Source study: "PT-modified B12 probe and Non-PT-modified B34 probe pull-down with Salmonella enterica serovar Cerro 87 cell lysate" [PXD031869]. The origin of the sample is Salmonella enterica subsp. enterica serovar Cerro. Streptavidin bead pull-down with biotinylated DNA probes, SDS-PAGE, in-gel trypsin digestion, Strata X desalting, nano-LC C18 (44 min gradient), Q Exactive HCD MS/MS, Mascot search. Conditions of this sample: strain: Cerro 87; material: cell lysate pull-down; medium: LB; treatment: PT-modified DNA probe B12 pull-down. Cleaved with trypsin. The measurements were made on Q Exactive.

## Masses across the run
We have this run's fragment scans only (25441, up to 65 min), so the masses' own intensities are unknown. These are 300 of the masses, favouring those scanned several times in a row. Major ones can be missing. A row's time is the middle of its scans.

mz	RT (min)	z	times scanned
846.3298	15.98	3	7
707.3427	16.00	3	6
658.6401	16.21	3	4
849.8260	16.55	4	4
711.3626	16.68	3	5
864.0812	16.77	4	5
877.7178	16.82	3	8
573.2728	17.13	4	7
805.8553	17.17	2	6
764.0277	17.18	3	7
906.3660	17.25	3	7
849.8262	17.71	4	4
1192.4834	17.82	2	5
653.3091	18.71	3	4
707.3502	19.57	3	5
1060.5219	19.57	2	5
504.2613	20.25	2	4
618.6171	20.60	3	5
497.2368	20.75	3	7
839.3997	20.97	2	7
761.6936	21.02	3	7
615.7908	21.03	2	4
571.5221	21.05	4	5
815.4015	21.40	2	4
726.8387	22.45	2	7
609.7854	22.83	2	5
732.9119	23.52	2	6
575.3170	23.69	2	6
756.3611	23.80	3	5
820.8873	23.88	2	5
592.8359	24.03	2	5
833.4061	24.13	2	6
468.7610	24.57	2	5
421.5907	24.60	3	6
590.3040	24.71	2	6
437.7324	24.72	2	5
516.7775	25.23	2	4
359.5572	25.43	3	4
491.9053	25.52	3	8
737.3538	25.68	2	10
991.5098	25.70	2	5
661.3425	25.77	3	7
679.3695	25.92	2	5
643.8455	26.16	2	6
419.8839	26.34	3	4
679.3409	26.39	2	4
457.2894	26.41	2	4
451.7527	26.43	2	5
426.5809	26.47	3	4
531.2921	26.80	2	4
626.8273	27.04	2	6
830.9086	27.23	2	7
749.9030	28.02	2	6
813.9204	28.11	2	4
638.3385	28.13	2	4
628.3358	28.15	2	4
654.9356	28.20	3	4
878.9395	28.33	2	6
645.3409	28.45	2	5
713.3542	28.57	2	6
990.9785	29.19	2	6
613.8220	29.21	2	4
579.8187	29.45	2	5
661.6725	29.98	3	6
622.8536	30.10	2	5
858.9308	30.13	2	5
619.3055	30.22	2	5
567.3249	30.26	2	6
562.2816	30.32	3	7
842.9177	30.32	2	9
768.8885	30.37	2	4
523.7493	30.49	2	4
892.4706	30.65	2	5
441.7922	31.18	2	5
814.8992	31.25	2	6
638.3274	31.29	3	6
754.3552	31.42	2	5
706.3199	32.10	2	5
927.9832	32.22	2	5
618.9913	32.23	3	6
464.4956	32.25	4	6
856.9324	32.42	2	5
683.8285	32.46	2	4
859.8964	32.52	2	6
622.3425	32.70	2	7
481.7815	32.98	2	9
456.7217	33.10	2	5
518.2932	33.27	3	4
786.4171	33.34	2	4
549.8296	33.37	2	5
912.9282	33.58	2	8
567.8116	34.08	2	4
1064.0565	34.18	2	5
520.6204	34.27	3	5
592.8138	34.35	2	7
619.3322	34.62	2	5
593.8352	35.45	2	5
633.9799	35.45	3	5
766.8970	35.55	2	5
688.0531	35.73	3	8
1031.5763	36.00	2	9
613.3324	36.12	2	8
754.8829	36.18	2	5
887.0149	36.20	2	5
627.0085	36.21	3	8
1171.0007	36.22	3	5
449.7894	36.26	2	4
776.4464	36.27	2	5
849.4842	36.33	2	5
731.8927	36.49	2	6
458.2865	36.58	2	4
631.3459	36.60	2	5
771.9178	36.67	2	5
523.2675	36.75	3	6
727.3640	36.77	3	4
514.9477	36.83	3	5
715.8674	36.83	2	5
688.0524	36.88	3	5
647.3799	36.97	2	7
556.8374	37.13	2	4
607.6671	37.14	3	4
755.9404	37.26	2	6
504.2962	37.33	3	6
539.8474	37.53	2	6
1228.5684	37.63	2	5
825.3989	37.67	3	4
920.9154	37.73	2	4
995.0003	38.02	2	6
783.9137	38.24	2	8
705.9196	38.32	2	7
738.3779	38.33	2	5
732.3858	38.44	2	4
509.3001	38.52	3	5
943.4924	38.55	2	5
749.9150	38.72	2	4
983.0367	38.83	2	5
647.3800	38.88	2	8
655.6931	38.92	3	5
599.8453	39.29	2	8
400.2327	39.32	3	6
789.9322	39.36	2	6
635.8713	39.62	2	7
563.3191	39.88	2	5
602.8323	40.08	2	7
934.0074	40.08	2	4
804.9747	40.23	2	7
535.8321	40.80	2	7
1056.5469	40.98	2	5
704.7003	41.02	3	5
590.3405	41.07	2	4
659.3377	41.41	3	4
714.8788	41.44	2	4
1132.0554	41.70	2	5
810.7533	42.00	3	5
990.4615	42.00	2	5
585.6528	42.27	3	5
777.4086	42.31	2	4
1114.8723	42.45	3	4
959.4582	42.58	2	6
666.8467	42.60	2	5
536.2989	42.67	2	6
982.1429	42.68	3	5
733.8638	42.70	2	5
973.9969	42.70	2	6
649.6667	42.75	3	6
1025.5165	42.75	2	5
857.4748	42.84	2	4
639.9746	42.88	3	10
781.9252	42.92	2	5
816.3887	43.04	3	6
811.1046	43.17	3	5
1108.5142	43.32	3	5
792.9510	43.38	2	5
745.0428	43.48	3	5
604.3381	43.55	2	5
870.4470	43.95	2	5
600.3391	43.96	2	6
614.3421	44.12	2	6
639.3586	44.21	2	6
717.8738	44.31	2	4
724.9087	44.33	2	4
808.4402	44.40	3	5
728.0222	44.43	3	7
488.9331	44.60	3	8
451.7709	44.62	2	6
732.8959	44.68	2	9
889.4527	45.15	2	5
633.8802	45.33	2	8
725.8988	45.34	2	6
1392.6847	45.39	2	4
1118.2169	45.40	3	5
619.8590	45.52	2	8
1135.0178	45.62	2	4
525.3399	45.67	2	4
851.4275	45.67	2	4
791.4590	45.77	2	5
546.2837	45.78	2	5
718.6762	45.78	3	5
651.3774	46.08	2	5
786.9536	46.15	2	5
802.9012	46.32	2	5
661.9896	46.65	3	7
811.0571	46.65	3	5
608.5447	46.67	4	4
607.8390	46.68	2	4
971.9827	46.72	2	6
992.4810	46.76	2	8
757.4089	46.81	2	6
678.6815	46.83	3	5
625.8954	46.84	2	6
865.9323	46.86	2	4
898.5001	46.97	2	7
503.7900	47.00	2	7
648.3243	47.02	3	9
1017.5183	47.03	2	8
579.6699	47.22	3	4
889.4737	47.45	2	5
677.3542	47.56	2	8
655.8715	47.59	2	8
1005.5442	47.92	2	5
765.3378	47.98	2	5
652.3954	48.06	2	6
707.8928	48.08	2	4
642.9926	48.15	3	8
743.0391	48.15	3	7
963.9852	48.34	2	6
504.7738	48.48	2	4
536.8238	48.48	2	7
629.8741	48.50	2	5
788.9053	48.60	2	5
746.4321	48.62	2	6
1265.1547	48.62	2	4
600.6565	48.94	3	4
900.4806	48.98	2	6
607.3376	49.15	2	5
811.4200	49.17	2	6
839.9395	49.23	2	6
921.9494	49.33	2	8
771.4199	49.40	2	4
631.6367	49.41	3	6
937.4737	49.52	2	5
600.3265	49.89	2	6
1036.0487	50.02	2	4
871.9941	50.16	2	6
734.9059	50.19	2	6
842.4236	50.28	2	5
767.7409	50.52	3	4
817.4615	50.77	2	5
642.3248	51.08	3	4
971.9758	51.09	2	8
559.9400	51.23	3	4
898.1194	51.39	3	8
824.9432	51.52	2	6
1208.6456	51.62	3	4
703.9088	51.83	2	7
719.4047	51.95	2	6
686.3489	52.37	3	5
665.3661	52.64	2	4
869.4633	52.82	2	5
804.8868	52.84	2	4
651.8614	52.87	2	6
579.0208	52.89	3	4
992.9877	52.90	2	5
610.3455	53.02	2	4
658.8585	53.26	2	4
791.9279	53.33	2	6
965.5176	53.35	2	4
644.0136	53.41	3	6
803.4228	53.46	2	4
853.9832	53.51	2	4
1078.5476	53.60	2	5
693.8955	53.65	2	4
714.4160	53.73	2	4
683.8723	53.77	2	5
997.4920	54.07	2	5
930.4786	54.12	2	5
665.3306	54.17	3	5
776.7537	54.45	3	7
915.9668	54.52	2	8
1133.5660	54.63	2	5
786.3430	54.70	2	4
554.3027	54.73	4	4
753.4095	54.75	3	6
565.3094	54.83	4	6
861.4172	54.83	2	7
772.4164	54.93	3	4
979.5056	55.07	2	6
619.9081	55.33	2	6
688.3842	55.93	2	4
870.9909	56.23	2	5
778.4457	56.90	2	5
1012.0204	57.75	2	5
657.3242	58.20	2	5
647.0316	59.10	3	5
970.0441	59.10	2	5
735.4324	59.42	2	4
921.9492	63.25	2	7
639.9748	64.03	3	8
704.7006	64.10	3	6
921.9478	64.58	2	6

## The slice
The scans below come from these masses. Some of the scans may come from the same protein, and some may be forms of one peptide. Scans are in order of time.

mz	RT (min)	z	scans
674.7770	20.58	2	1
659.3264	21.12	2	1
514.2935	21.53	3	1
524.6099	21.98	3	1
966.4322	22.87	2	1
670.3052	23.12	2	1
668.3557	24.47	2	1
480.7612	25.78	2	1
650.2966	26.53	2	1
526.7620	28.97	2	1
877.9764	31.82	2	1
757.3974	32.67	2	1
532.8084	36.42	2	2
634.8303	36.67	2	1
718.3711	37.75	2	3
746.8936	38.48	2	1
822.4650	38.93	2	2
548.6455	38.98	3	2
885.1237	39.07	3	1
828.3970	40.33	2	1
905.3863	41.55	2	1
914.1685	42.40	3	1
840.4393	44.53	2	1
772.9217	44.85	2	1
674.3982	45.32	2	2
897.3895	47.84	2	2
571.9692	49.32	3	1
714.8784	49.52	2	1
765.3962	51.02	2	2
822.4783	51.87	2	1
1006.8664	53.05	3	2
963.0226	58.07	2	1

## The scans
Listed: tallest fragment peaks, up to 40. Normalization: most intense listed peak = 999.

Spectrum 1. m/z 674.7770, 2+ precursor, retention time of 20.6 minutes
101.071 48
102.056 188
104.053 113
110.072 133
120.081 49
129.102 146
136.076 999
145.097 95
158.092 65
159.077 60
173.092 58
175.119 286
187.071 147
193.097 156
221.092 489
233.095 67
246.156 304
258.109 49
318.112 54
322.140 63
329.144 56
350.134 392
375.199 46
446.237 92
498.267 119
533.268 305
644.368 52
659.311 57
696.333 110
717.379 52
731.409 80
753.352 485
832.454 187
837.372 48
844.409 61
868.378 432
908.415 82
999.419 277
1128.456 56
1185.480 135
Peptide matches:
1) YGEMDGYSAEAR (secure)
From: Probable ATP-binding protein YbiT (A6E75_13695, A0A2T9QAU1)
Fragment assignments: 102.056 is imm. E, 104.053 is imm. M, 136.076 is imm. Y, 158.092 is y1-NH3, 159.077 is internal SA, 175.119 is y1, 187.071 is internal GE, 193.097 is a2, 221.092 is b2, 246.156 is y2, 318.112 is internal GEM, 322.140 is a3, 350.134 is b3, 375.199 is y3, 446.237 is y4, 533.268 is y5, 696.333 is y6, 753.352 is y7, 868.378 is y8, 999.419 is y9, 1128.456 is y10, 1185.480 is y11

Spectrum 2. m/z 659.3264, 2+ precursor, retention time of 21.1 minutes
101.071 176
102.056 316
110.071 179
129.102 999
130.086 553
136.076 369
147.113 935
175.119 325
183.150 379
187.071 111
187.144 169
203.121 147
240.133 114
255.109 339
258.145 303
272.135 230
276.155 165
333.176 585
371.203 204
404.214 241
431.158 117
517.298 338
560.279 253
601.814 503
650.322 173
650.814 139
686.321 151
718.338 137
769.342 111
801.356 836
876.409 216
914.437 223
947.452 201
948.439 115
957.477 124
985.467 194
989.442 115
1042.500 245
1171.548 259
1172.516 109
Peptide matches:
1) DRVPMSDLAGEK (secure)
From: Morphology and auto-aggregation control protein (oxyR, A0A2T9Q524)
Fragment assignments: 102.056 is imm. E, 129.102 is y1-H2O, 130.086 is y1-NH3, 147.113 is y1, 187.071 is internal GE, 255.109 is b2-NH3, 258.145 is y2-H2O, 272.135 is b2, 276.155 is y2, 333.176 is y3, 371.203 is b3, 404.214 is y4, 431.158 is internal PMSD, 517.298 is y5, 601.814 is y11(2+), 650.322 is parent-H2O(2+), 650.814 is parent-NH3(2+), 801.356 is b7, 914.437 is b8, 947.452 is y9, 957.477 is a9, 985.467 is b9, 1042.500 is b10, 1171.548 is b11

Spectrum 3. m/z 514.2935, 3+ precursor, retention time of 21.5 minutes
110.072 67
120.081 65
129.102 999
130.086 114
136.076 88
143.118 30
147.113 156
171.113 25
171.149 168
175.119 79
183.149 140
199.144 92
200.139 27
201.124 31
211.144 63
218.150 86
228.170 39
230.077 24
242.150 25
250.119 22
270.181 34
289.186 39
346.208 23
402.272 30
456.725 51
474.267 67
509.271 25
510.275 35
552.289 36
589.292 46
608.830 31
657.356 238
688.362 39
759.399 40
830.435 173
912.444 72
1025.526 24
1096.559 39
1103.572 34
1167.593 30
Peptide matches:
1) VKPLSEVRDDIAAK (secure)
From: Periplasmic chaperone PpiD (ppiD, A0A2T9Q8J3)
Fragment assignments: 129.102 is y1-H2O, 130.086 is y1-NH3, 147.113 is y1, 200.139 is y2-H2O, 201.124 is y2-NH3, 211.144 is b2-NH3, 218.150 is y2, 228.170 is b2, 289.186 is y3, 402.272 is y4, 552.289 is y10(2+), 608.830 is y11(2+), 657.356 is y12(2+), 1103.572 is y10

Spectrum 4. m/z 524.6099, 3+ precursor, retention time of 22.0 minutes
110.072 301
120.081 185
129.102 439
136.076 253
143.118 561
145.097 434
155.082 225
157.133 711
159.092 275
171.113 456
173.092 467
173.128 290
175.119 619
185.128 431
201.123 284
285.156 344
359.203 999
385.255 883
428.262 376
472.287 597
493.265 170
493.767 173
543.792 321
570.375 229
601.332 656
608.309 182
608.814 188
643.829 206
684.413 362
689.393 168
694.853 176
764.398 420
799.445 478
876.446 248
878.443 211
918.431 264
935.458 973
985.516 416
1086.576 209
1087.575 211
Peptide matches:
1) LATAETWDNGKPIR (secure)
From: Aldehyde dehydrogenase (A6E75_02615, A0A2T9Q9B5)
Fragment assignments: 157.133 is a2, 159.092 is imm. W, 175.119 is y1, 185.128 is b2, 385.255 is y3, 493.265 is y8(2+), 493.767 is y8(2+) iso1, 543.792 is y9(2+), 570.375 is y5, 608.309 is y10(2+), 608.814 is y10(2+) iso1, 643.829 is y11(2+), 684.413 is y6, 799.445 is y7, 985.516 is y8, 1086.576 is y9, 1087.575 is y9 iso1

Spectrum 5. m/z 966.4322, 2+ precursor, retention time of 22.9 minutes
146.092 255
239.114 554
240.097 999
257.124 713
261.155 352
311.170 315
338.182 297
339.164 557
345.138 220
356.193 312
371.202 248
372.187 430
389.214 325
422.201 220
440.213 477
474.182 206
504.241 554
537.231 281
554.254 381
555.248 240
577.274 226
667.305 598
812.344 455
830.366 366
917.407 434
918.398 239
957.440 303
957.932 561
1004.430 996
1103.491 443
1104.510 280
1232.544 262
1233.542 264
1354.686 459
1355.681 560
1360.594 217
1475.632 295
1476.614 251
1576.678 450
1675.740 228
Peptide matches:
1) QQVTDQEVSSYYDQNK (secure)
From: Periplasmic chaperone PpiD (ppiD, A0A2T9Q8J3)
Fragment assignments: 239.114 is b2-H2O, 240.097 is b2-NH3, 257.124 is b2, 261.155 is y2, 338.182 is b3-H2O, 339.164 is b3-NH3, 345.138 is internal TDQ, 356.193 is b3, 371.202 is y3-H2O, 372.187 is y3-NH3, 389.214 is y3, 440.213 is b4-NH3, 474.182 is internal TDQE, 504.241 is y4, 554.254 is b5-H2O, 667.305 is y5, 812.344 is b7-NH3, 830.366 is y6, 917.407 is y7, 1004.430 is y8, 1103.491 is y9, 1232.544 is y10, 1233.542 is y10 iso1, 1360.594 is y11, 1475.632 is y12, 1576.678 is y13, 1675.740 is y14

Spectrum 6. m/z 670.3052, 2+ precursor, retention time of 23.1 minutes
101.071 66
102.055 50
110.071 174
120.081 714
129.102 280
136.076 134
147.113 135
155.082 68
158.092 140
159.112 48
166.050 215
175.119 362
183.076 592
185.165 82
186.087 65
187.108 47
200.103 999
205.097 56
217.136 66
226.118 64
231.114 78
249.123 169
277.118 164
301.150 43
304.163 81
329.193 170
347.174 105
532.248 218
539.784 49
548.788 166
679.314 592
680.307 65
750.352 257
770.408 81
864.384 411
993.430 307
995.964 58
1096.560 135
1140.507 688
Peptide matches:
1) AQFENAFNNER (secure)
From: Periplasmic chaperone PpiD (ppiD, A0A2T9Q8J3)
Fragment assignments: 101.071 is imm. Q, 102.055 is imm. E, 120.081 is imm. F, 158.092 is y1-NH3, 175.119 is y1, 183.076 is b2-NH3, 186.087 is internal NA, 200.103 is b2, 249.123 is internal FE-CO, 277.118 is internal FE, 304.163 is y2, 347.174 is b3, 532.248 is y4, 679.314 is y5, 750.352 is y6, 993.430 is y8, 1140.507 is y9

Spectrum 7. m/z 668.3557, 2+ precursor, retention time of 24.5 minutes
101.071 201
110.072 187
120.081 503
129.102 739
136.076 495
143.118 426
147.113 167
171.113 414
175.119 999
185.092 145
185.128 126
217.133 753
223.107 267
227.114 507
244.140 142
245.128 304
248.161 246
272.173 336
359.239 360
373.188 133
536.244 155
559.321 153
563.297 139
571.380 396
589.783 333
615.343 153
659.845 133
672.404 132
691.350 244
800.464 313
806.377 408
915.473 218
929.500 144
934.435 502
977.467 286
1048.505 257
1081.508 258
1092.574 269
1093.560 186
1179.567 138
Peptide matches:
1) SRYEQLAEAIR (secure)
From: Morphology and auto-aggregation control protein (oxyR, A0A2T9Q524)
Fragment assignments: 101.071 is imm. Q, 136.076 is imm. Y, 175.119 is y1, 227.114 is b2-NH3, 244.140 is b2, 359.239 is y3, 536.244 is b4, 559.321 is y5, 659.845 is parent-NH3(2+), 672.404 is y6, 800.464 is y7, 929.500 is y8, 977.467 is b8, 1048.505 is b9, 1092.574 is y9

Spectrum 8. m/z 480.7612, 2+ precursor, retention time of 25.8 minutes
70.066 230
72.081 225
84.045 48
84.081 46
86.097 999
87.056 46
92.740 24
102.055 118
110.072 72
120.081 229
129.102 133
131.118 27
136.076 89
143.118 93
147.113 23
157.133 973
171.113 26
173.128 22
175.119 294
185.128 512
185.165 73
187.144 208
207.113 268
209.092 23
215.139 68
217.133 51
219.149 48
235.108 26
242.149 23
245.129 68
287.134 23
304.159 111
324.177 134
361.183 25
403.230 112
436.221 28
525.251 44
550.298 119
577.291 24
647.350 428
Peptide matches:
1) ALEPFVER (secure)
From: Chaperone protein HtpG (htpG, P58480)
Fragment assignments: 70.066 is imm. P, 72.081 is imm. V, 84.045 is imm. E-H2O, 86.097 is imm. L/I, 102.055 is imm. E, 120.081 is imm. F, 157.133 is a2, 175.119 is y1, 185.128 is b2, 217.133 is internal PF-CO, 245.129 is internal PF, 287.134 is y2-NH3, 304.159 is y2, 324.177 is y5(2+), 403.230 is y3, 550.298 is y4, 647.350 is y5

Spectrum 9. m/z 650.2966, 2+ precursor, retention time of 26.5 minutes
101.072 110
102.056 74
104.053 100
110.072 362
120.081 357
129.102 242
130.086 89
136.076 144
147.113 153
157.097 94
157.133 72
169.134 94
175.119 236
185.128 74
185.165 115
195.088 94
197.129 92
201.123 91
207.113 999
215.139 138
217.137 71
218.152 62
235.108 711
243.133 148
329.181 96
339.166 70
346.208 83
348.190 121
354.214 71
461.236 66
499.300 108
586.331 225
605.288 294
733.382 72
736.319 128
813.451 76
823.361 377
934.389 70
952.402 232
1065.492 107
Peptide matches:
1) SFLESMGSDQAK (secure)
From: Chaperone protein HtpG (htpG, P58480)
Fragment assignments: 101.072 is imm. Q, 102.056 is imm. E, 104.053 is imm. M, 120.081 is imm. F, 129.102 is y1-H2O, 130.086 is y1-NH3, 147.113 is y1, 201.123 is y2-NH3, 207.113 is a2, 215.139 is internal LE-CO, 218.152 is y2, 235.108 is b2, 243.133 is internal LE, 329.181 is y3-NH3, 346.208 is y3, 348.190 is b3, 461.236 is y4, 605.288 is y6, 823.361 is y8, 934.389 is y9-H2O, 952.402 is y9, 1065.492 is y10

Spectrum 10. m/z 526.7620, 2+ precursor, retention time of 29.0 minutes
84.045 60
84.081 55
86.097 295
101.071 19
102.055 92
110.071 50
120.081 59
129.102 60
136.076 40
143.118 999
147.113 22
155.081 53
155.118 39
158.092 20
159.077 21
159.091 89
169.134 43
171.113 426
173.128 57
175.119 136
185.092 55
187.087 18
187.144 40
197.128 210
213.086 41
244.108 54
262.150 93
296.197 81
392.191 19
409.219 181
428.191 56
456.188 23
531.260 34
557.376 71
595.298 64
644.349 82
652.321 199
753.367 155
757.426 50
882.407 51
Peptide matches:
1) AVETGWFSR (secure)
From: Periplasmic chaperone PpiD (ppiD, A0A2T9Q8J3)
Fragment assignments: 84.045 is imm. E-H2O, 102.055 is imm. E, 120.081 is imm. F, 143.118 is a2, 158.092 is y1-NH3, 159.077 is internal TG, 159.091 is imm. W, 171.113 is b2, 175.119 is y1, 244.108 is internal GW, 262.150 is y2, 392.191 is y3-NH3, 409.219 is y3, 595.298 is y4, 652.321 is y5, 753.367 is y6, 882.407 is y7

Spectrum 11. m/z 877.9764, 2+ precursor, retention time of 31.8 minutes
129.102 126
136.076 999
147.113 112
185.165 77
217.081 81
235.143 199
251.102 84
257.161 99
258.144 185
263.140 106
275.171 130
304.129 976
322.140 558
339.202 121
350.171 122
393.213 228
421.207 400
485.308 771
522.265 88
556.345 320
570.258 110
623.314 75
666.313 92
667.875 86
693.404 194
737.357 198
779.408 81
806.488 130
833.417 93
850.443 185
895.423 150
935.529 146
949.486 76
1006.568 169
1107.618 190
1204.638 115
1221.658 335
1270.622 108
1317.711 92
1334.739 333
Peptide matches:
1) ASYVLNTAELHAPLQK (secure)
From: serine-type D-Ala-D-Ala carboxypeptidase (dacA, A0A2T9QA76)
Fragment assignments: 129.102 is y1-H2O, 136.076 is imm. Y, 147.113 is y1, 235.143 is internal YV-CO, 251.102 is internal SY, 257.161 is y2-H2O, 258.144 is y2-NH3, 263.140 is internal YV, 275.171 is y2, 304.129 is b3-H2O, 322.140 is b3, 339.202 is internal PLQ, 350.171 is internal SYV, 393.213 is a4, 421.207 is b4, 485.308 is y4, 556.345 is y5, 667.875 is y12(2+), 693.404 is y6, 806.488 is y7, 935.529 is y8, 1006.568 is y9, 1107.618 is y10, 1204.638 is y11-NH3, 1221.658 is y11, 1317.711 is y12-NH3, 1334.739 is y12

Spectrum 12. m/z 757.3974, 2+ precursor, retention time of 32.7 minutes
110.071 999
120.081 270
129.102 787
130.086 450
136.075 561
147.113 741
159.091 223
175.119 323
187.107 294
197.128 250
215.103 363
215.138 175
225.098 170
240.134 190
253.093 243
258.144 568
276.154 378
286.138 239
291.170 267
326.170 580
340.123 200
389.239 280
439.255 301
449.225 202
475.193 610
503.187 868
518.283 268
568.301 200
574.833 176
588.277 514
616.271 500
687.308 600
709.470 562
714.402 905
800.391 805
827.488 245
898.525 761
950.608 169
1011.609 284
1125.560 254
Peptide matches:
1) YSDHIALPVEIEK (secure)
From: Chaperone protein HtpG (htpG, P58480)
Fragment assignments: 110.071 is imm. H, 129.102 is y1-H2O, 130.086 is y1-NH3, 136.075 is imm. Y, 147.113 is y1, 197.128 is internal PV, 225.098 is internal DH-CO, 253.093 is internal DH, 258.144 is y2-H2O, 276.154 is y2, 326.170 is internal PVE, 340.123 is internal SDH, 389.239 is y3, 439.255 is internal LPVE, 449.225 is b8(2+), 475.193 is a4, 503.187 is b4, 518.283 is y4, 568.301 is internal PVEIE, 574.833 is y10(2+), 588.277 is a5, 616.271 is b5, 687.308 is b6, 714.402 is y6, 800.391 is b7, 827.488 is y7, 898.525 is y8, 1011.609 is y9, 1125.560 is b10

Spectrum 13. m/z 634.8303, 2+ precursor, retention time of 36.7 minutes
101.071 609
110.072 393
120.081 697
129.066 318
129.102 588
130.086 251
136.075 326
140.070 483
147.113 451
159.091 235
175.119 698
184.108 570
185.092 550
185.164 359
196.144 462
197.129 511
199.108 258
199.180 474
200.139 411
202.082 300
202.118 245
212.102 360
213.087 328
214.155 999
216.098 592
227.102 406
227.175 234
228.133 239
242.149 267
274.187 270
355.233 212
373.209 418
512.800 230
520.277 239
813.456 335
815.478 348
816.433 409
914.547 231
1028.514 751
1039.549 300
Peptide matches:
1) QTPESFAFTLK (probable)
From: Oxygen-independent coproporphyrinogen III oxidase (hemN, P0A1E1)
Fragment assignments: 101.071 is a1, 120.081 is imm. F, 129.102 is y1-H2O, 130.086 is y1-NH3, 147.113 is y1, 202.118 is a2, 212.102 is b2-H2O, 213.087 is b2-NH3, 520.277 is y9(2+), 813.456 is y7, 1039.549 is y9

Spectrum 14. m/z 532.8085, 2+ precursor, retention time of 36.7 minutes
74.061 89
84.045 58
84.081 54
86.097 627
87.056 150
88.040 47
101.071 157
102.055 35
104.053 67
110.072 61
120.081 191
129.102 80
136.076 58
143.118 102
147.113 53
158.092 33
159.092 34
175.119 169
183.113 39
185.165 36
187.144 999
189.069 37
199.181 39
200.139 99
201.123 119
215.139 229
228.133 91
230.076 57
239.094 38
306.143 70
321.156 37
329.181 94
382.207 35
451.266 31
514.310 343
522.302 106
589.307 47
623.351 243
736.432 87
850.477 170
Peptide matches:
1) TLNLTALYR (secure)
From: Pyruvate kinase II (pykA, Q8ZNW0)
Fragment assignments: 74.061 is a1, 86.097 is imm. L/I, 87.056 is imm. N, 136.076 is imm. Y, 158.092 is y1-NH3, 175.119 is y1, 187.144 is a2, 200.139 is internal LN-CO, 215.139 is b2, 228.133 is internal LN, 321.156 is y2-NH3, 329.181 is b3, 451.266 is y3, 522.302 is y4, 623.351 is y5, 736.432 is y6, 850.477 is y7

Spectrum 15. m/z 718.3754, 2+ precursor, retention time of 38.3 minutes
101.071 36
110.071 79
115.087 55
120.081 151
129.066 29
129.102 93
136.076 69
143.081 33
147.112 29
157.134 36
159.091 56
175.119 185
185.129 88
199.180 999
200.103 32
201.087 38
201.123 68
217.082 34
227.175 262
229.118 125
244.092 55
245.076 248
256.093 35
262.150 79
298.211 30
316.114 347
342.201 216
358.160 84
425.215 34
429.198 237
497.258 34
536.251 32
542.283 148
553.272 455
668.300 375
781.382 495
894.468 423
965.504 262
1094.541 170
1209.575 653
Peptide matches:
1) LIDEALLDQYSR (secure)
From: Periplasmic chaperone PpiD (ppiD, A0A2T9Q8J3)
Fragment assignments: 101.071 is imm. Q, 136.076 is imm. Y, 157.134 is internal AL-CO, 175.119 is y1, 185.129 is internal AL, 199.180 is a2, 201.087 is internal EA, 201.123 is internal ID-CO, 217.082 is internal DE-CO, 227.175 is b2, 229.118 is internal ID, 244.092 is internal DQ, 245.076 is internal DE, 262.150 is y2, 298.211 is internal ALL, 316.114 is internal DEA, 342.201 is b3, 358.160 is internal IDE, 425.215 is y3, 429.198 is internal IDEA, 536.251 is y4-NH3, 542.283 is b5, 553.272 is y4, 668.300 is y5, 781.382 is y6, 894.468 is y7, 965.504 is y8, 1094.541 is y9, 1209.575 is y10

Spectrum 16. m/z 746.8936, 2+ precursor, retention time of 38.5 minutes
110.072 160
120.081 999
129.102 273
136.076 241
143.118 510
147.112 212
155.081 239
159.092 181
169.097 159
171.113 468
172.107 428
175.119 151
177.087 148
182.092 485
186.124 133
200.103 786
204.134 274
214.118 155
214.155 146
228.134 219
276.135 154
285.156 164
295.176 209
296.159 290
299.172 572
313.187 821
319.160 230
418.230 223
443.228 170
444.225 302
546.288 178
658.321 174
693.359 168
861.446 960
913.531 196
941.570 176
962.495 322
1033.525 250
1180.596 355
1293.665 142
Peptide matches:
1) QAIFATPAFQVDGK (secure)
From: Periplasmic chaperone PpiD (ppiD, A0A2T9Q8J3)
Fragment assignments: 120.081 is imm. F, 129.102 is y1-H2O, 147.112 is y1, 169.097 is internal PA, 172.107 is a2, 182.092 is b2-H2O, 186.124 is y2-H2O, 200.103 is b2, 204.134 is y2, 228.134 is internal QV, 276.135 is internal FQ, 295.176 is b3-H2O, 296.159 is b3-NH3, 313.187 is b3, 319.160 is y3, 418.230 is y4, 443.228 is b4-NH3, 444.225 is internal PAFQ, 546.288 is y5, 658.321 is internal PAFQVD, 693.359 is y6, 861.446 is y8, 962.495 is y9, 1033.525 is y10, 1180.596 is y11

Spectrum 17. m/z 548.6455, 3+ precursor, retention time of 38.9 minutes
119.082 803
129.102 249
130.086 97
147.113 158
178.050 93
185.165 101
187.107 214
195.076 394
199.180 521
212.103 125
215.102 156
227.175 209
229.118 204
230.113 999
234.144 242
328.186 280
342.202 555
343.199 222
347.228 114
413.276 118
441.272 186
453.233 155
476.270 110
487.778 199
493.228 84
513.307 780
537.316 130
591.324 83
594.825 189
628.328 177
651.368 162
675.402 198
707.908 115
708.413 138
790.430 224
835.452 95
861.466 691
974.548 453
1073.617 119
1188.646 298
Peptide matches:
1) TQLIDVIADKAELSK (secure)
From: DNA-binding protein HU-alpha (hupA, P0A1R6)
Fragment assignments: 129.102 is y1-H2O, 130.086 is y1-NH3, 147.113 is y1, 187.107 is internal DV-CO, 199.180 is internal LI-CO, 212.103 is b2-H2O, 215.102 is internal DV, 227.175 is internal LI, 229.118 is internal ID, 230.113 is b2, 234.144 is y2, 328.186 is internal IDV, 342.202 is internal LID, 343.199 is b3, 347.228 is y3, 441.272 is internal LIDV, 476.270 is y4, 487.778 is y9(2+), 537.316 is y10(2+), 594.825 is y11(2+), 651.368 is y12(2+), 675.402 is y6, 707.908 is y13(2+), 708.413 is y13(2+) iso1, 790.430 is y7, 861.466 is y8, 974.548 is y9, 1073.617 is y10, 1188.646 is y11

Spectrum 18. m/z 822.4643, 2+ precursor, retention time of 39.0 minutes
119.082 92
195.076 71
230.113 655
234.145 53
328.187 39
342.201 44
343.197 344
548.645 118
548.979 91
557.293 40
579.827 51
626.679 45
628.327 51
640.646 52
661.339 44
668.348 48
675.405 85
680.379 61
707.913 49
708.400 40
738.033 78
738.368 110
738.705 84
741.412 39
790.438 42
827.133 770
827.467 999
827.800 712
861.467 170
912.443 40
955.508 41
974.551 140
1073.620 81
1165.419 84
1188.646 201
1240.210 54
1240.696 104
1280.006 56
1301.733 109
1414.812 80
Same neutral mass as scan 17, at another charge and at about the same time. Shared peaks include that scan's b3, y2, y6, y8, y9, y10, y11 and y13(2+).
Peptide matches:
1) TQLIDVIADKAELSK (secure)
From: DNA-binding protein HU-alpha (hupA, P0A1R6)
Fragment assignments: 230.113 is b2, 234.145 is y2, 328.187 is internal IDV, 342.201 is internal LID, 343.197 is b3, 675.405 is y6, 707.913 is y13(2+), 861.467 is y8, 974.551 is y9, 1073.620 is y10, 1188.646 is y11, 1301.733 is y12, 1414.812 is y13

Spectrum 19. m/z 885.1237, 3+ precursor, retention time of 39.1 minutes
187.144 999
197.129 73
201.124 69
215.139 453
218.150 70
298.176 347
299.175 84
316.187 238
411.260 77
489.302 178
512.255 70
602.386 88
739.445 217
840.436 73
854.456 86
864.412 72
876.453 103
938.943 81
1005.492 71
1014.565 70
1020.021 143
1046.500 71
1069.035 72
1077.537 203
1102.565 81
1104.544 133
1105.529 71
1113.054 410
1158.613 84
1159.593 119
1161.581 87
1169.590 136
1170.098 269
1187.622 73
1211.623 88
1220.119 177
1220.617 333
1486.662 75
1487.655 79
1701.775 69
Peptide matches:
1) TLTIADNGVGMNRDEVIDHLGTIAK (probable)
From: Chaperone protein HtpG (htpG, P58480)
Fragment assignments: 187.144 is a2, 197.129 is b2-H2O, 201.124 is y2-NH3, 215.139 is b2, 218.150 is y2, 298.176 is b3-H2O, 316.187 is b3, 411.260 is b4-H2O, 489.302 is y5, 602.386 is y6, 739.445 is y7, 1020.021 is y19(2+), 1077.537 is y20(2+), 1104.544 is y21-NH3(2+), 1113.054 is y21(2+), 1169.590 is y22(2+), 1170.098 is y22(2+) iso1, 1220.119 is y23(2+), 1220.617 is y23(2+) iso1

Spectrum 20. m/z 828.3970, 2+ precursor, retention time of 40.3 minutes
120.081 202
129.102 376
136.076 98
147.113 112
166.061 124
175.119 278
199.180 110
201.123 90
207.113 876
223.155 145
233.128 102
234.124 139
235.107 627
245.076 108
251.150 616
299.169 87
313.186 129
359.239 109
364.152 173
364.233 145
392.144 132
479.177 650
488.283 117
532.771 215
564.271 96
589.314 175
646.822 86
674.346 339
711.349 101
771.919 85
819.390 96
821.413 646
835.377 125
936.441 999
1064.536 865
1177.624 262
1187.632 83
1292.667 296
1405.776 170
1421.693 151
Peptide matches:
1) SFEDIKDFGEEIAR (secure)
From: Transcriptional repressor NrdR (nrdR, P0A2M1)
Fragment assignments: 120.081 is imm. F, 175.119 is y1, 207.113 is a2, 235.107 is b2, 245.076 is internal ED, 359.239 is y3, 364.152 is b3, 392.144 is internal FED, 479.177 is b4, 488.283 is y4, 532.771 is y9(2+), 589.314 is y10(2+), 646.822 is y11(2+), 674.346 is y6, 711.349 is y12(2+), 819.390 is parent-H2O(2+), 821.413 is y7, 835.377 is b7, 936.441 is y8, 1064.536 is y9, 1177.624 is y10, 1421.693 is y12

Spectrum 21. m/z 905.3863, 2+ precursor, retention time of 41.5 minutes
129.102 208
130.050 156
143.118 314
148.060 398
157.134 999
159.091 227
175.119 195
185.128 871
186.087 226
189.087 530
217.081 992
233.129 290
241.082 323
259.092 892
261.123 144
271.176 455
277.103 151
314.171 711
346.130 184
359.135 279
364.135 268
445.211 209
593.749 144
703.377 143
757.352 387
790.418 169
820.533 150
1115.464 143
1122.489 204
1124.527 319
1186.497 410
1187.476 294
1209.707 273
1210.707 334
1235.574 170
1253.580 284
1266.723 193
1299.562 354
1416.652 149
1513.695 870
Peptide matches:
1) ALEMIDM[Oxidation]HGGDLFSEE (secure)
From: Cell shape-determining protein MreB (mreB, P0A9X6)
Fragment assignments: 130.050 is y1-H2O, 148.060 is y1, 157.134 is a2, 185.128 is b2, 189.087 is internal SE-CO, 217.081 is internal SE, 259.092 is y2-H2O, 277.103 is y2, 314.171 is b3, 364.135 is y3, 445.211 is b4, 593.749 is b11(2+), 1122.489 is b11-CH4SO, 1186.497 is b11, 1235.574 is b12-CH4SO, 1299.562 is b12

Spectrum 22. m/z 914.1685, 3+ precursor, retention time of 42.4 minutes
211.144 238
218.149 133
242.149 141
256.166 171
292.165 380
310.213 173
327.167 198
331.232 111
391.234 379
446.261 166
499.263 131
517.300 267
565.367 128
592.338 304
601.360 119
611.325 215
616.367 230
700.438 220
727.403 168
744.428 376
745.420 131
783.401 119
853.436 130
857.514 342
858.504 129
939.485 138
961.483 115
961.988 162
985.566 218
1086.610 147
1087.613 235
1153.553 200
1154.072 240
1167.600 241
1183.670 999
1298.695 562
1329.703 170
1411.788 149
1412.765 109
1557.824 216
Peptide matches:
1) YKVPLVTTGGAGGQIDPTQIQVADLAK (secure)
From: tRNA threonylcarbamoyladenosine dehydratase (tcdA, A0A2T9QBT2)
Fragment assignments: 211.144 is internal PL, 218.149 is y2, 242.149 is internal QI, 292.165 is b2, 310.213 is internal VPL, 327.167 is internal PTQ, 331.232 is y3, 391.234 is b3, 446.261 is y4, 517.300 is y5, 592.338 is y11(2+), 616.367 is y6, 700.438 is b6, 727.403 is y7-NH3, 744.428 is y7, 857.514 is y8, 961.988 is y20-NH3(2+), 985.566 is y9, 1086.610 is y10, 1087.613 is b11, 1183.670 is y11, 1298.695 is y12, 1329.703 is b14, 1411.788 is y13, 1557.824 is b16

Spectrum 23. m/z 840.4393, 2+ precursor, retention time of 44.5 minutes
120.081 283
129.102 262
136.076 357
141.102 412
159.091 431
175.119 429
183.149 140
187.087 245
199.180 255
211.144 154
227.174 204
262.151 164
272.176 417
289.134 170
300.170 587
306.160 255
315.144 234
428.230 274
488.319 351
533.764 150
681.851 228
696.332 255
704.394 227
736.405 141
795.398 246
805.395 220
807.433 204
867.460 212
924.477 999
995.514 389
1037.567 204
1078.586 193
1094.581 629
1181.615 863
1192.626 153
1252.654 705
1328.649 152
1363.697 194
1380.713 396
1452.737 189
Peptide matches:
1) LWQASGLGYTDLISR (secure)
From: D-alanine--D-alanine ligase A (ddlA, P0A1F0)
Fragment assignments: 136.076 is imm. Y, 159.091 is imm. W, 175.119 is y1, 199.180 is internal LI-CO, 227.174 is internal LI, 262.151 is y2, 272.176 is a2, 300.170 is b2, 315.144 is internal WQ, 428.230 is b3, 488.319 is y4, 681.851 is y13-H2O(2+), 704.394 is y6, 867.460 is y7, 924.477 is y8, 1037.567 is y9, 1094.581 is y10, 1181.615 is y11, 1252.654 is y12, 1363.697 is y13-NH3, 1380.713 is y13

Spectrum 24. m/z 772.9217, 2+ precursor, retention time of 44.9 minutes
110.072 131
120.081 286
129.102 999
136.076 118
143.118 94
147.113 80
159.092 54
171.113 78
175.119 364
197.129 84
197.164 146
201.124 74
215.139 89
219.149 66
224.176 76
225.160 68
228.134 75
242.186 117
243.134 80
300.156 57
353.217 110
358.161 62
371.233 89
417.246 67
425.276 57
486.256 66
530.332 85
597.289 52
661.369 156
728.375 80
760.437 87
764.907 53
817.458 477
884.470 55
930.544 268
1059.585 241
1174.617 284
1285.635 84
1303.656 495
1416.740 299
Peptide matches:
1) KLEDELGVMLLER (secure)
From: Morphology and auto-aggregation control protein (oxyR, A0A2T9Q524)
Fragment assignments: 143.118 is internal LG-CO, 171.113 is internal LG, 175.119 is y1, 215.139 is internal LE-CO, 224.176 is b2-H2O, 225.160 is b2-NH3, 242.186 is b2, 243.134 is internal LE, 300.156 is internal ELG, 353.217 is b3-H2O, 358.161 is internal LED, 371.233 is b3, 417.246 is y3, 486.256 is b4, 530.332 is y4, 597.289 is b5-H2O, 661.369 is y5, 728.375 is b6, 760.437 is y6, 817.458 is y7, 884.470 is b8, 930.544 is y8, 1059.585 is y9, 1174.617 is y10, 1285.635 is y11-H2O, 1303.656 is y11, 1416.740 is y12

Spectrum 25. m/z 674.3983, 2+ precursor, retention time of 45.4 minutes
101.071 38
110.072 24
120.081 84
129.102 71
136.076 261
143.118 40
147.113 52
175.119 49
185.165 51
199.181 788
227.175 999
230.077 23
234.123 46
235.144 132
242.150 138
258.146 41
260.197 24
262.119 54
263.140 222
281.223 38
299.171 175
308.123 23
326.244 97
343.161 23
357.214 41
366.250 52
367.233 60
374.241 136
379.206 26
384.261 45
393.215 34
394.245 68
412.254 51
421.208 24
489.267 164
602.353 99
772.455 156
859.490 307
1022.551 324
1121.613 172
Peptide matches:
1) LLVQVASIYDVK (outside chance)
From: Cytosine-specific methyltransferase (MB64_24045, A0A3Y3UI59), if the peptide is right
Fragment assignments: 101.071 is imm. Q, 129.102 is y1-H2O, 136.076 is imm. Y, 147.113 is y1, 199.181 is a2, 227.175 is b2, 258.146 is internal VAS, 299.171 is internal QVA, 326.244 is b3, 1022.551 is y9, 1121.613 is y10

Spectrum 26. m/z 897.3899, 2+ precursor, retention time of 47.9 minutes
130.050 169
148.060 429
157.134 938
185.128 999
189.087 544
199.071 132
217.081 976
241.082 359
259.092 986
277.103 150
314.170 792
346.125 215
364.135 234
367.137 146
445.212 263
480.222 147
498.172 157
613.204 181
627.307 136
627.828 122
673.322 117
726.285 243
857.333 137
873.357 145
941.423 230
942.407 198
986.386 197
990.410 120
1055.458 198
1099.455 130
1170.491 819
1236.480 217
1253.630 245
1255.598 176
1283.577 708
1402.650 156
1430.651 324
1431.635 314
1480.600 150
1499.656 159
Relative to scan 21, the neutral mass is about 15.99 Da lighter. Shared peaks include that scan's b2, b3, b4, y1, y2 and y3. Moved by the same mass: that scan's b11 to 1170.491, b12 to 1283.577.
Peptide matches:
1) ALEMIDMHGGDLFSEE (secure)
From: Cell shape-determining protein MreB (mreB, P0A9X6)
Fragment assignments: 130.050 is y1-H2O, 148.060 is y1, 157.134 is a2, 185.128 is b2, 189.087 is internal SE-CO, 199.071 is internal SE-H2O, 217.081 is internal SE, 259.092 is y2-H2O, 277.103 is y2, 314.170 is b3, 346.125 is y3-H2O, 364.135 is y3, 367.137 is internal HGGD, 445.212 is b4, 673.322 is b6, 941.423 is b8, 990.410 is y9, 1055.458 is b10, 1170.491 is b11, 1236.480 is y11, 1283.577 is b12, 1402.650 is a13, 1430.651 is b13, 1480.600 is y13, 1499.656 is b14-H2O

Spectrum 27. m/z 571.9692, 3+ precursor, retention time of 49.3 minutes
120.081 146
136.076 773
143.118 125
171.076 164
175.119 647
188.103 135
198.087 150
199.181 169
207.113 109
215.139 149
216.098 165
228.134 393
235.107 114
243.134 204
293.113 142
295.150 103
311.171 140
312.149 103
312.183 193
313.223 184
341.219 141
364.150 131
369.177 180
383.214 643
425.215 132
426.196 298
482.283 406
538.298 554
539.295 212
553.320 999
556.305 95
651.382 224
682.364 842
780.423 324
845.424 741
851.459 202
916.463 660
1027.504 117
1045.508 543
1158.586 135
Peptide matches:
1) QSLGGLIEAYEAVAHR (secure)
From: Phosphoribosylaminoimidazole-succinocarboxamide synthase (purC, P65889)
Fragment assignments: 136.076 is imm. Y, 175.119 is y1, 188.103 is a2, 198.087 is b2-H2O, 207.113 is internal AY-CO, 215.139 is internal IE-CO, 216.098 is b2, 228.134 is internal LGG, 235.107 is internal AY, 243.134 is internal IE, 293.113 is internal YE, 295.150 is y2-NH3, 311.171 is b3-H2O, 341.219 is internal LGGL, 364.150 is internal EAY, 369.177 is b4-NH3, 383.214 is y3, 425.215 is b5-H2O, 426.196 is b5-NH3, 482.283 is y4, 538.298 is b6-H2O, 553.320 is y5, 556.305 is b6, 651.382 is b7-H2O, 682.364 is y6, 780.423 is b8-H2O, 845.424 is y7, 851.459 is b9-H2O, 916.463 is y8, 1027.504 is y9-H2O, 1045.508 is y9, 1158.586 is y10

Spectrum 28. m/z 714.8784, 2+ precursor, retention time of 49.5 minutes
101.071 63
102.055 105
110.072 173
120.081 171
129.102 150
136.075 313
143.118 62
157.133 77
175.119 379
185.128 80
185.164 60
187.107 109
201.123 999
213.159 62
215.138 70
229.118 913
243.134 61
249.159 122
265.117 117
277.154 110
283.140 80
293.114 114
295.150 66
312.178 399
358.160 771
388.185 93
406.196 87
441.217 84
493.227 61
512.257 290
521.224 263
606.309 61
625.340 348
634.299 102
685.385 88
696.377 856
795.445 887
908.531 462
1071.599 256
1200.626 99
Peptide matches:
1) DLEYLVALAEHR (secure)
From: Morphology and auto-aggregation control protein (oxyR, A0A2T9Q524)
Fragment assignments: 102.055 is imm. E, 110.072 is imm. H, 136.075 is imm. Y, 157.133 is internal AL-CO, 175.119 is y1, 185.128 is internal AL, 185.164 is internal LV-CO, 201.123 is a2, 213.159 is internal LV, 215.138 is internal LE-CO, 229.118 is b2, 243.134 is internal LE, 249.159 is internal YL-CO, 265.117 is internal EY-CO, 277.154 is internal YL, 293.114 is internal EY, 295.150 is y2-NH3, 312.178 is y2, 358.160 is b3, 388.185 is internal LEY-H2O, 406.196 is internal LEY, 441.217 is y3, 493.227 is a4, 512.257 is y4, 521.224 is b4, 625.340 is y5, 696.377 is y6, 795.445 is y7, 908.531 is y8, 1071.599 is y9, 1200.626 is y10

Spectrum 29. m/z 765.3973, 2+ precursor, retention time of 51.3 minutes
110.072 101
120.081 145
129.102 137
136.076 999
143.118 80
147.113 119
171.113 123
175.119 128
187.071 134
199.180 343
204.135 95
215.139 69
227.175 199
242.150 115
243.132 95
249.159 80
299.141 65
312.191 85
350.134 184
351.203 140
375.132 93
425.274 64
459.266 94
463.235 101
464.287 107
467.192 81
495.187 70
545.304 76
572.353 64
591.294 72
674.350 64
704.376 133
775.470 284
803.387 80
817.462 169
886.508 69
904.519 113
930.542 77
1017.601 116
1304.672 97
Peptide matches:
1) EGYYLEPTILFGK (secure)
From: Aldehyde dehydrogenase (A6E75_02615, A0A2T9Q9B5)
Fragment assignments: 120.081 is imm. F, 129.102 is y1-H2O, 136.076 is imm. Y, 147.113 is y1, 187.071 is b2, 199.180 is internal IL-CO, 204.135 is y2, 215.139 is internal TI, 227.175 is internal IL, 243.132 is internal LE, 312.191 is internal PTI, 350.134 is b3, 351.203 is y3, 425.274 is internal PTIL, 464.287 is y4, 495.187 is b4-H2O, 775.470 is y7, 886.508 is y8-H2O, 904.519 is y8, 1017.601 is y9

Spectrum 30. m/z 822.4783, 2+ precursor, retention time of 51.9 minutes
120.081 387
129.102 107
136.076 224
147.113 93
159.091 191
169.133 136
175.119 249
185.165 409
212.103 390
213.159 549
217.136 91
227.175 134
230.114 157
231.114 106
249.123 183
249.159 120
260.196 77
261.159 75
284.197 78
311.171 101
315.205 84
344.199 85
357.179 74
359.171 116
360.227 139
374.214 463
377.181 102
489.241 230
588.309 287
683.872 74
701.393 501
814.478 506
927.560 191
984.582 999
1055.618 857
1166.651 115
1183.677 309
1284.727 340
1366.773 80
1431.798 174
Peptide matches:
1) VLFTQAGLLLVDQAR (secure)
From: Morphology and auto-aggregation control protein (oxyR, A0A2T9Q524)
Fragment assignments: 120.081 is imm. F, 175.119 is y1, 185.165 is a2, 212.103 is internal TQ-H2O, 213.159 is b2, 227.175 is internal LL, 230.114 is internal TQ, 231.114 is internal FT-H2O, 249.123 is internal FT, 261.159 is internal LF, 284.197 is internal GLL, 359.171 is internal FTQ-H2O, 360.227 is b3, 374.214 is y3, 377.181 is internal FTQ, 489.241 is y4, 588.309 is y5, 701.393 is y6, 814.478 is y7, 927.560 is y8, 984.582 is y9, 1055.618 is y10, 1166.651 is y11-NH3, 1183.677 is y11, 1284.727 is y12, 1431.798 is y13

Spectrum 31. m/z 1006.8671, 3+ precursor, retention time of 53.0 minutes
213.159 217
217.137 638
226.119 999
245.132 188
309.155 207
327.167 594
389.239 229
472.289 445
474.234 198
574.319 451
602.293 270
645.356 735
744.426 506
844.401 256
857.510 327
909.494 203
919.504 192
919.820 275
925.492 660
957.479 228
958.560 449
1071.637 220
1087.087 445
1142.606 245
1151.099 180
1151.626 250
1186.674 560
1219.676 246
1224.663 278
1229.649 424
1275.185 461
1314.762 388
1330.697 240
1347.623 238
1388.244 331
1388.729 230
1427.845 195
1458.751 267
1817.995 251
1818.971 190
Peptide matches: unknown

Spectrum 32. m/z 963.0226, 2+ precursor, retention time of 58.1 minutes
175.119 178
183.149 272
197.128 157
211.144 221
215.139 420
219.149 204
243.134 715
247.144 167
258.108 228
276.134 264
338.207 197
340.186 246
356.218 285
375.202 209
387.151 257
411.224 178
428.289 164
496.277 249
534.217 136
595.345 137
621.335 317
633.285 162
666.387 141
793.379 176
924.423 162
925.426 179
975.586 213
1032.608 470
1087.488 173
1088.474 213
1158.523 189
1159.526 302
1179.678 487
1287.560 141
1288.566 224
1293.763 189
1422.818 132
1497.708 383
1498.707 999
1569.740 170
Peptide matches:
1) VFQEEIFGPVLAVTTFK (secure)
From: Aldehyde dehydrogenase (A6E75_02615, A0A2T9Q9B5)
Fragment assignments: 219.149 is a2, 247.144 is b2, 375.202 is b3, 387.151 is internal QEE, 496.277 is y4, 534.217 is internal FQEE, 595.345 is y5, 633.285 is b5, 666.387 is y6, 975.586 is y9, 1032.608 is y10, 1179.678 is y11

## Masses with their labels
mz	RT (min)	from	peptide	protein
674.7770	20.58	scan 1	YGEMDGYSAEAR	Probable ATP-binding protein YbiT (A0A2T9QAU1)
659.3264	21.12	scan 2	DRVPMSDLAGEK	oxyR
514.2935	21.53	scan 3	VKPLSEVRDDIAAK	ppiD
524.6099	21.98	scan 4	LATAETWDNGKPIR	Aldehyde dehydrogenase (A0A2T9Q9B5)
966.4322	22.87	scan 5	QQVTDQEVSSYYDQNK	ppiD
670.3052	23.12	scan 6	AQFENAFNNER	ppiD
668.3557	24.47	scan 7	SRYEQLAEAIR	oxyR
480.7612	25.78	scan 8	ALEPFVER	htpG
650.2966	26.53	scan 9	SFLESMGSDQAK	htpG
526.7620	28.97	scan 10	AVETGWFSR	ppiD
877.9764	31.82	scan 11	ASYVLNTAELHAPLQK	dacA
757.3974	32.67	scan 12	YSDHIALPVEIEK	htpG
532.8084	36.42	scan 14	TLNLTALYR	pykA
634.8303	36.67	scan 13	QTPESFAFTLK	hemN
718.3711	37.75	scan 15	LIDEALLDQYSR	ppiD
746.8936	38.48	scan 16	QAIFATPAFQVDGK	ppiD
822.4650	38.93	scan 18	TQLIDVIADKAELSK	hupA
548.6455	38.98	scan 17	TQLIDVIADKAELSK	hupA
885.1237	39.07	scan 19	TLTIADNGVGMNRDEVIDHLGTIAK	htpG
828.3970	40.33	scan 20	SFEDIKDFGEEIAR	nrdR
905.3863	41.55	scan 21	ALEMIDM[Oxidation]HGGDLFSEE	mreB
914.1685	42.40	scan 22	YKVPLVTTGGAGGQIDPTQIQVADLAK	tcdA
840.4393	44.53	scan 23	LWQASGLGYTDLISR	ddlA
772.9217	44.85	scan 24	KLEDELGVMLLER	oxyR
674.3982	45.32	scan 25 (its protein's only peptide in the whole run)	LLVQVASIYDVK (only a guess)	Cytosine-specific methyltransferase (A0A3Y3UI59), if the peptide is right (rests on one peptide)
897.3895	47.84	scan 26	ALEMIDMHGGDLFSEE	mreB
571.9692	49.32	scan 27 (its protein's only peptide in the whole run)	QSLGGLIEAYEAVAHR	purC (rests on one peptide)
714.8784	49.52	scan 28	DLEYLVALAEHR	oxyR
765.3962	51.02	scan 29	EGYYLEPTILFGK	Aldehyde dehydrogenase (A0A2T9Q9B5)
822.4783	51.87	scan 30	VLFTQAGLLLVDQAR	oxyR
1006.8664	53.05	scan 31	not assigned	-
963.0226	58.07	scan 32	VFQEEIFGPVLAVTTFK	Aldehyde dehydrogenase (A0A2T9Q9B5)

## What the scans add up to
- Scans 2, 7, 24, 28 and 30: 5 peptides of Morphology and auto-aggregation control protein (oxyR, A0A2T9Q524). These scans cover residues 5-16, 38-50, 55-69, 179-190 and 280-290 of its 305 residues.
- Scans 3, 5, 6, 10, 15 and 16: 6 peptides of Periplasmic chaperone PpiD (ppiD, A0A2T9Q8J3). These scans cover residues 53-63, 95-106, 119-132, 207-222, 361-374 and 413-421 of its 623 residues.
- Scans 4, 29 and 32: 3 peptides of Aldehyde dehydrogenase (A6E75_02615, A0A2T9Q9B5). These scans cover residues 104-117, 387-399 and 404-420 of its 512 residues.
- Scans 8, 9, 12 and 19: 4 peptides of Chaperone protein HtpG (htpG, P58480). These scans cover residues 75-99, 104-115, 200-212 and 507-514 of its 624 residues.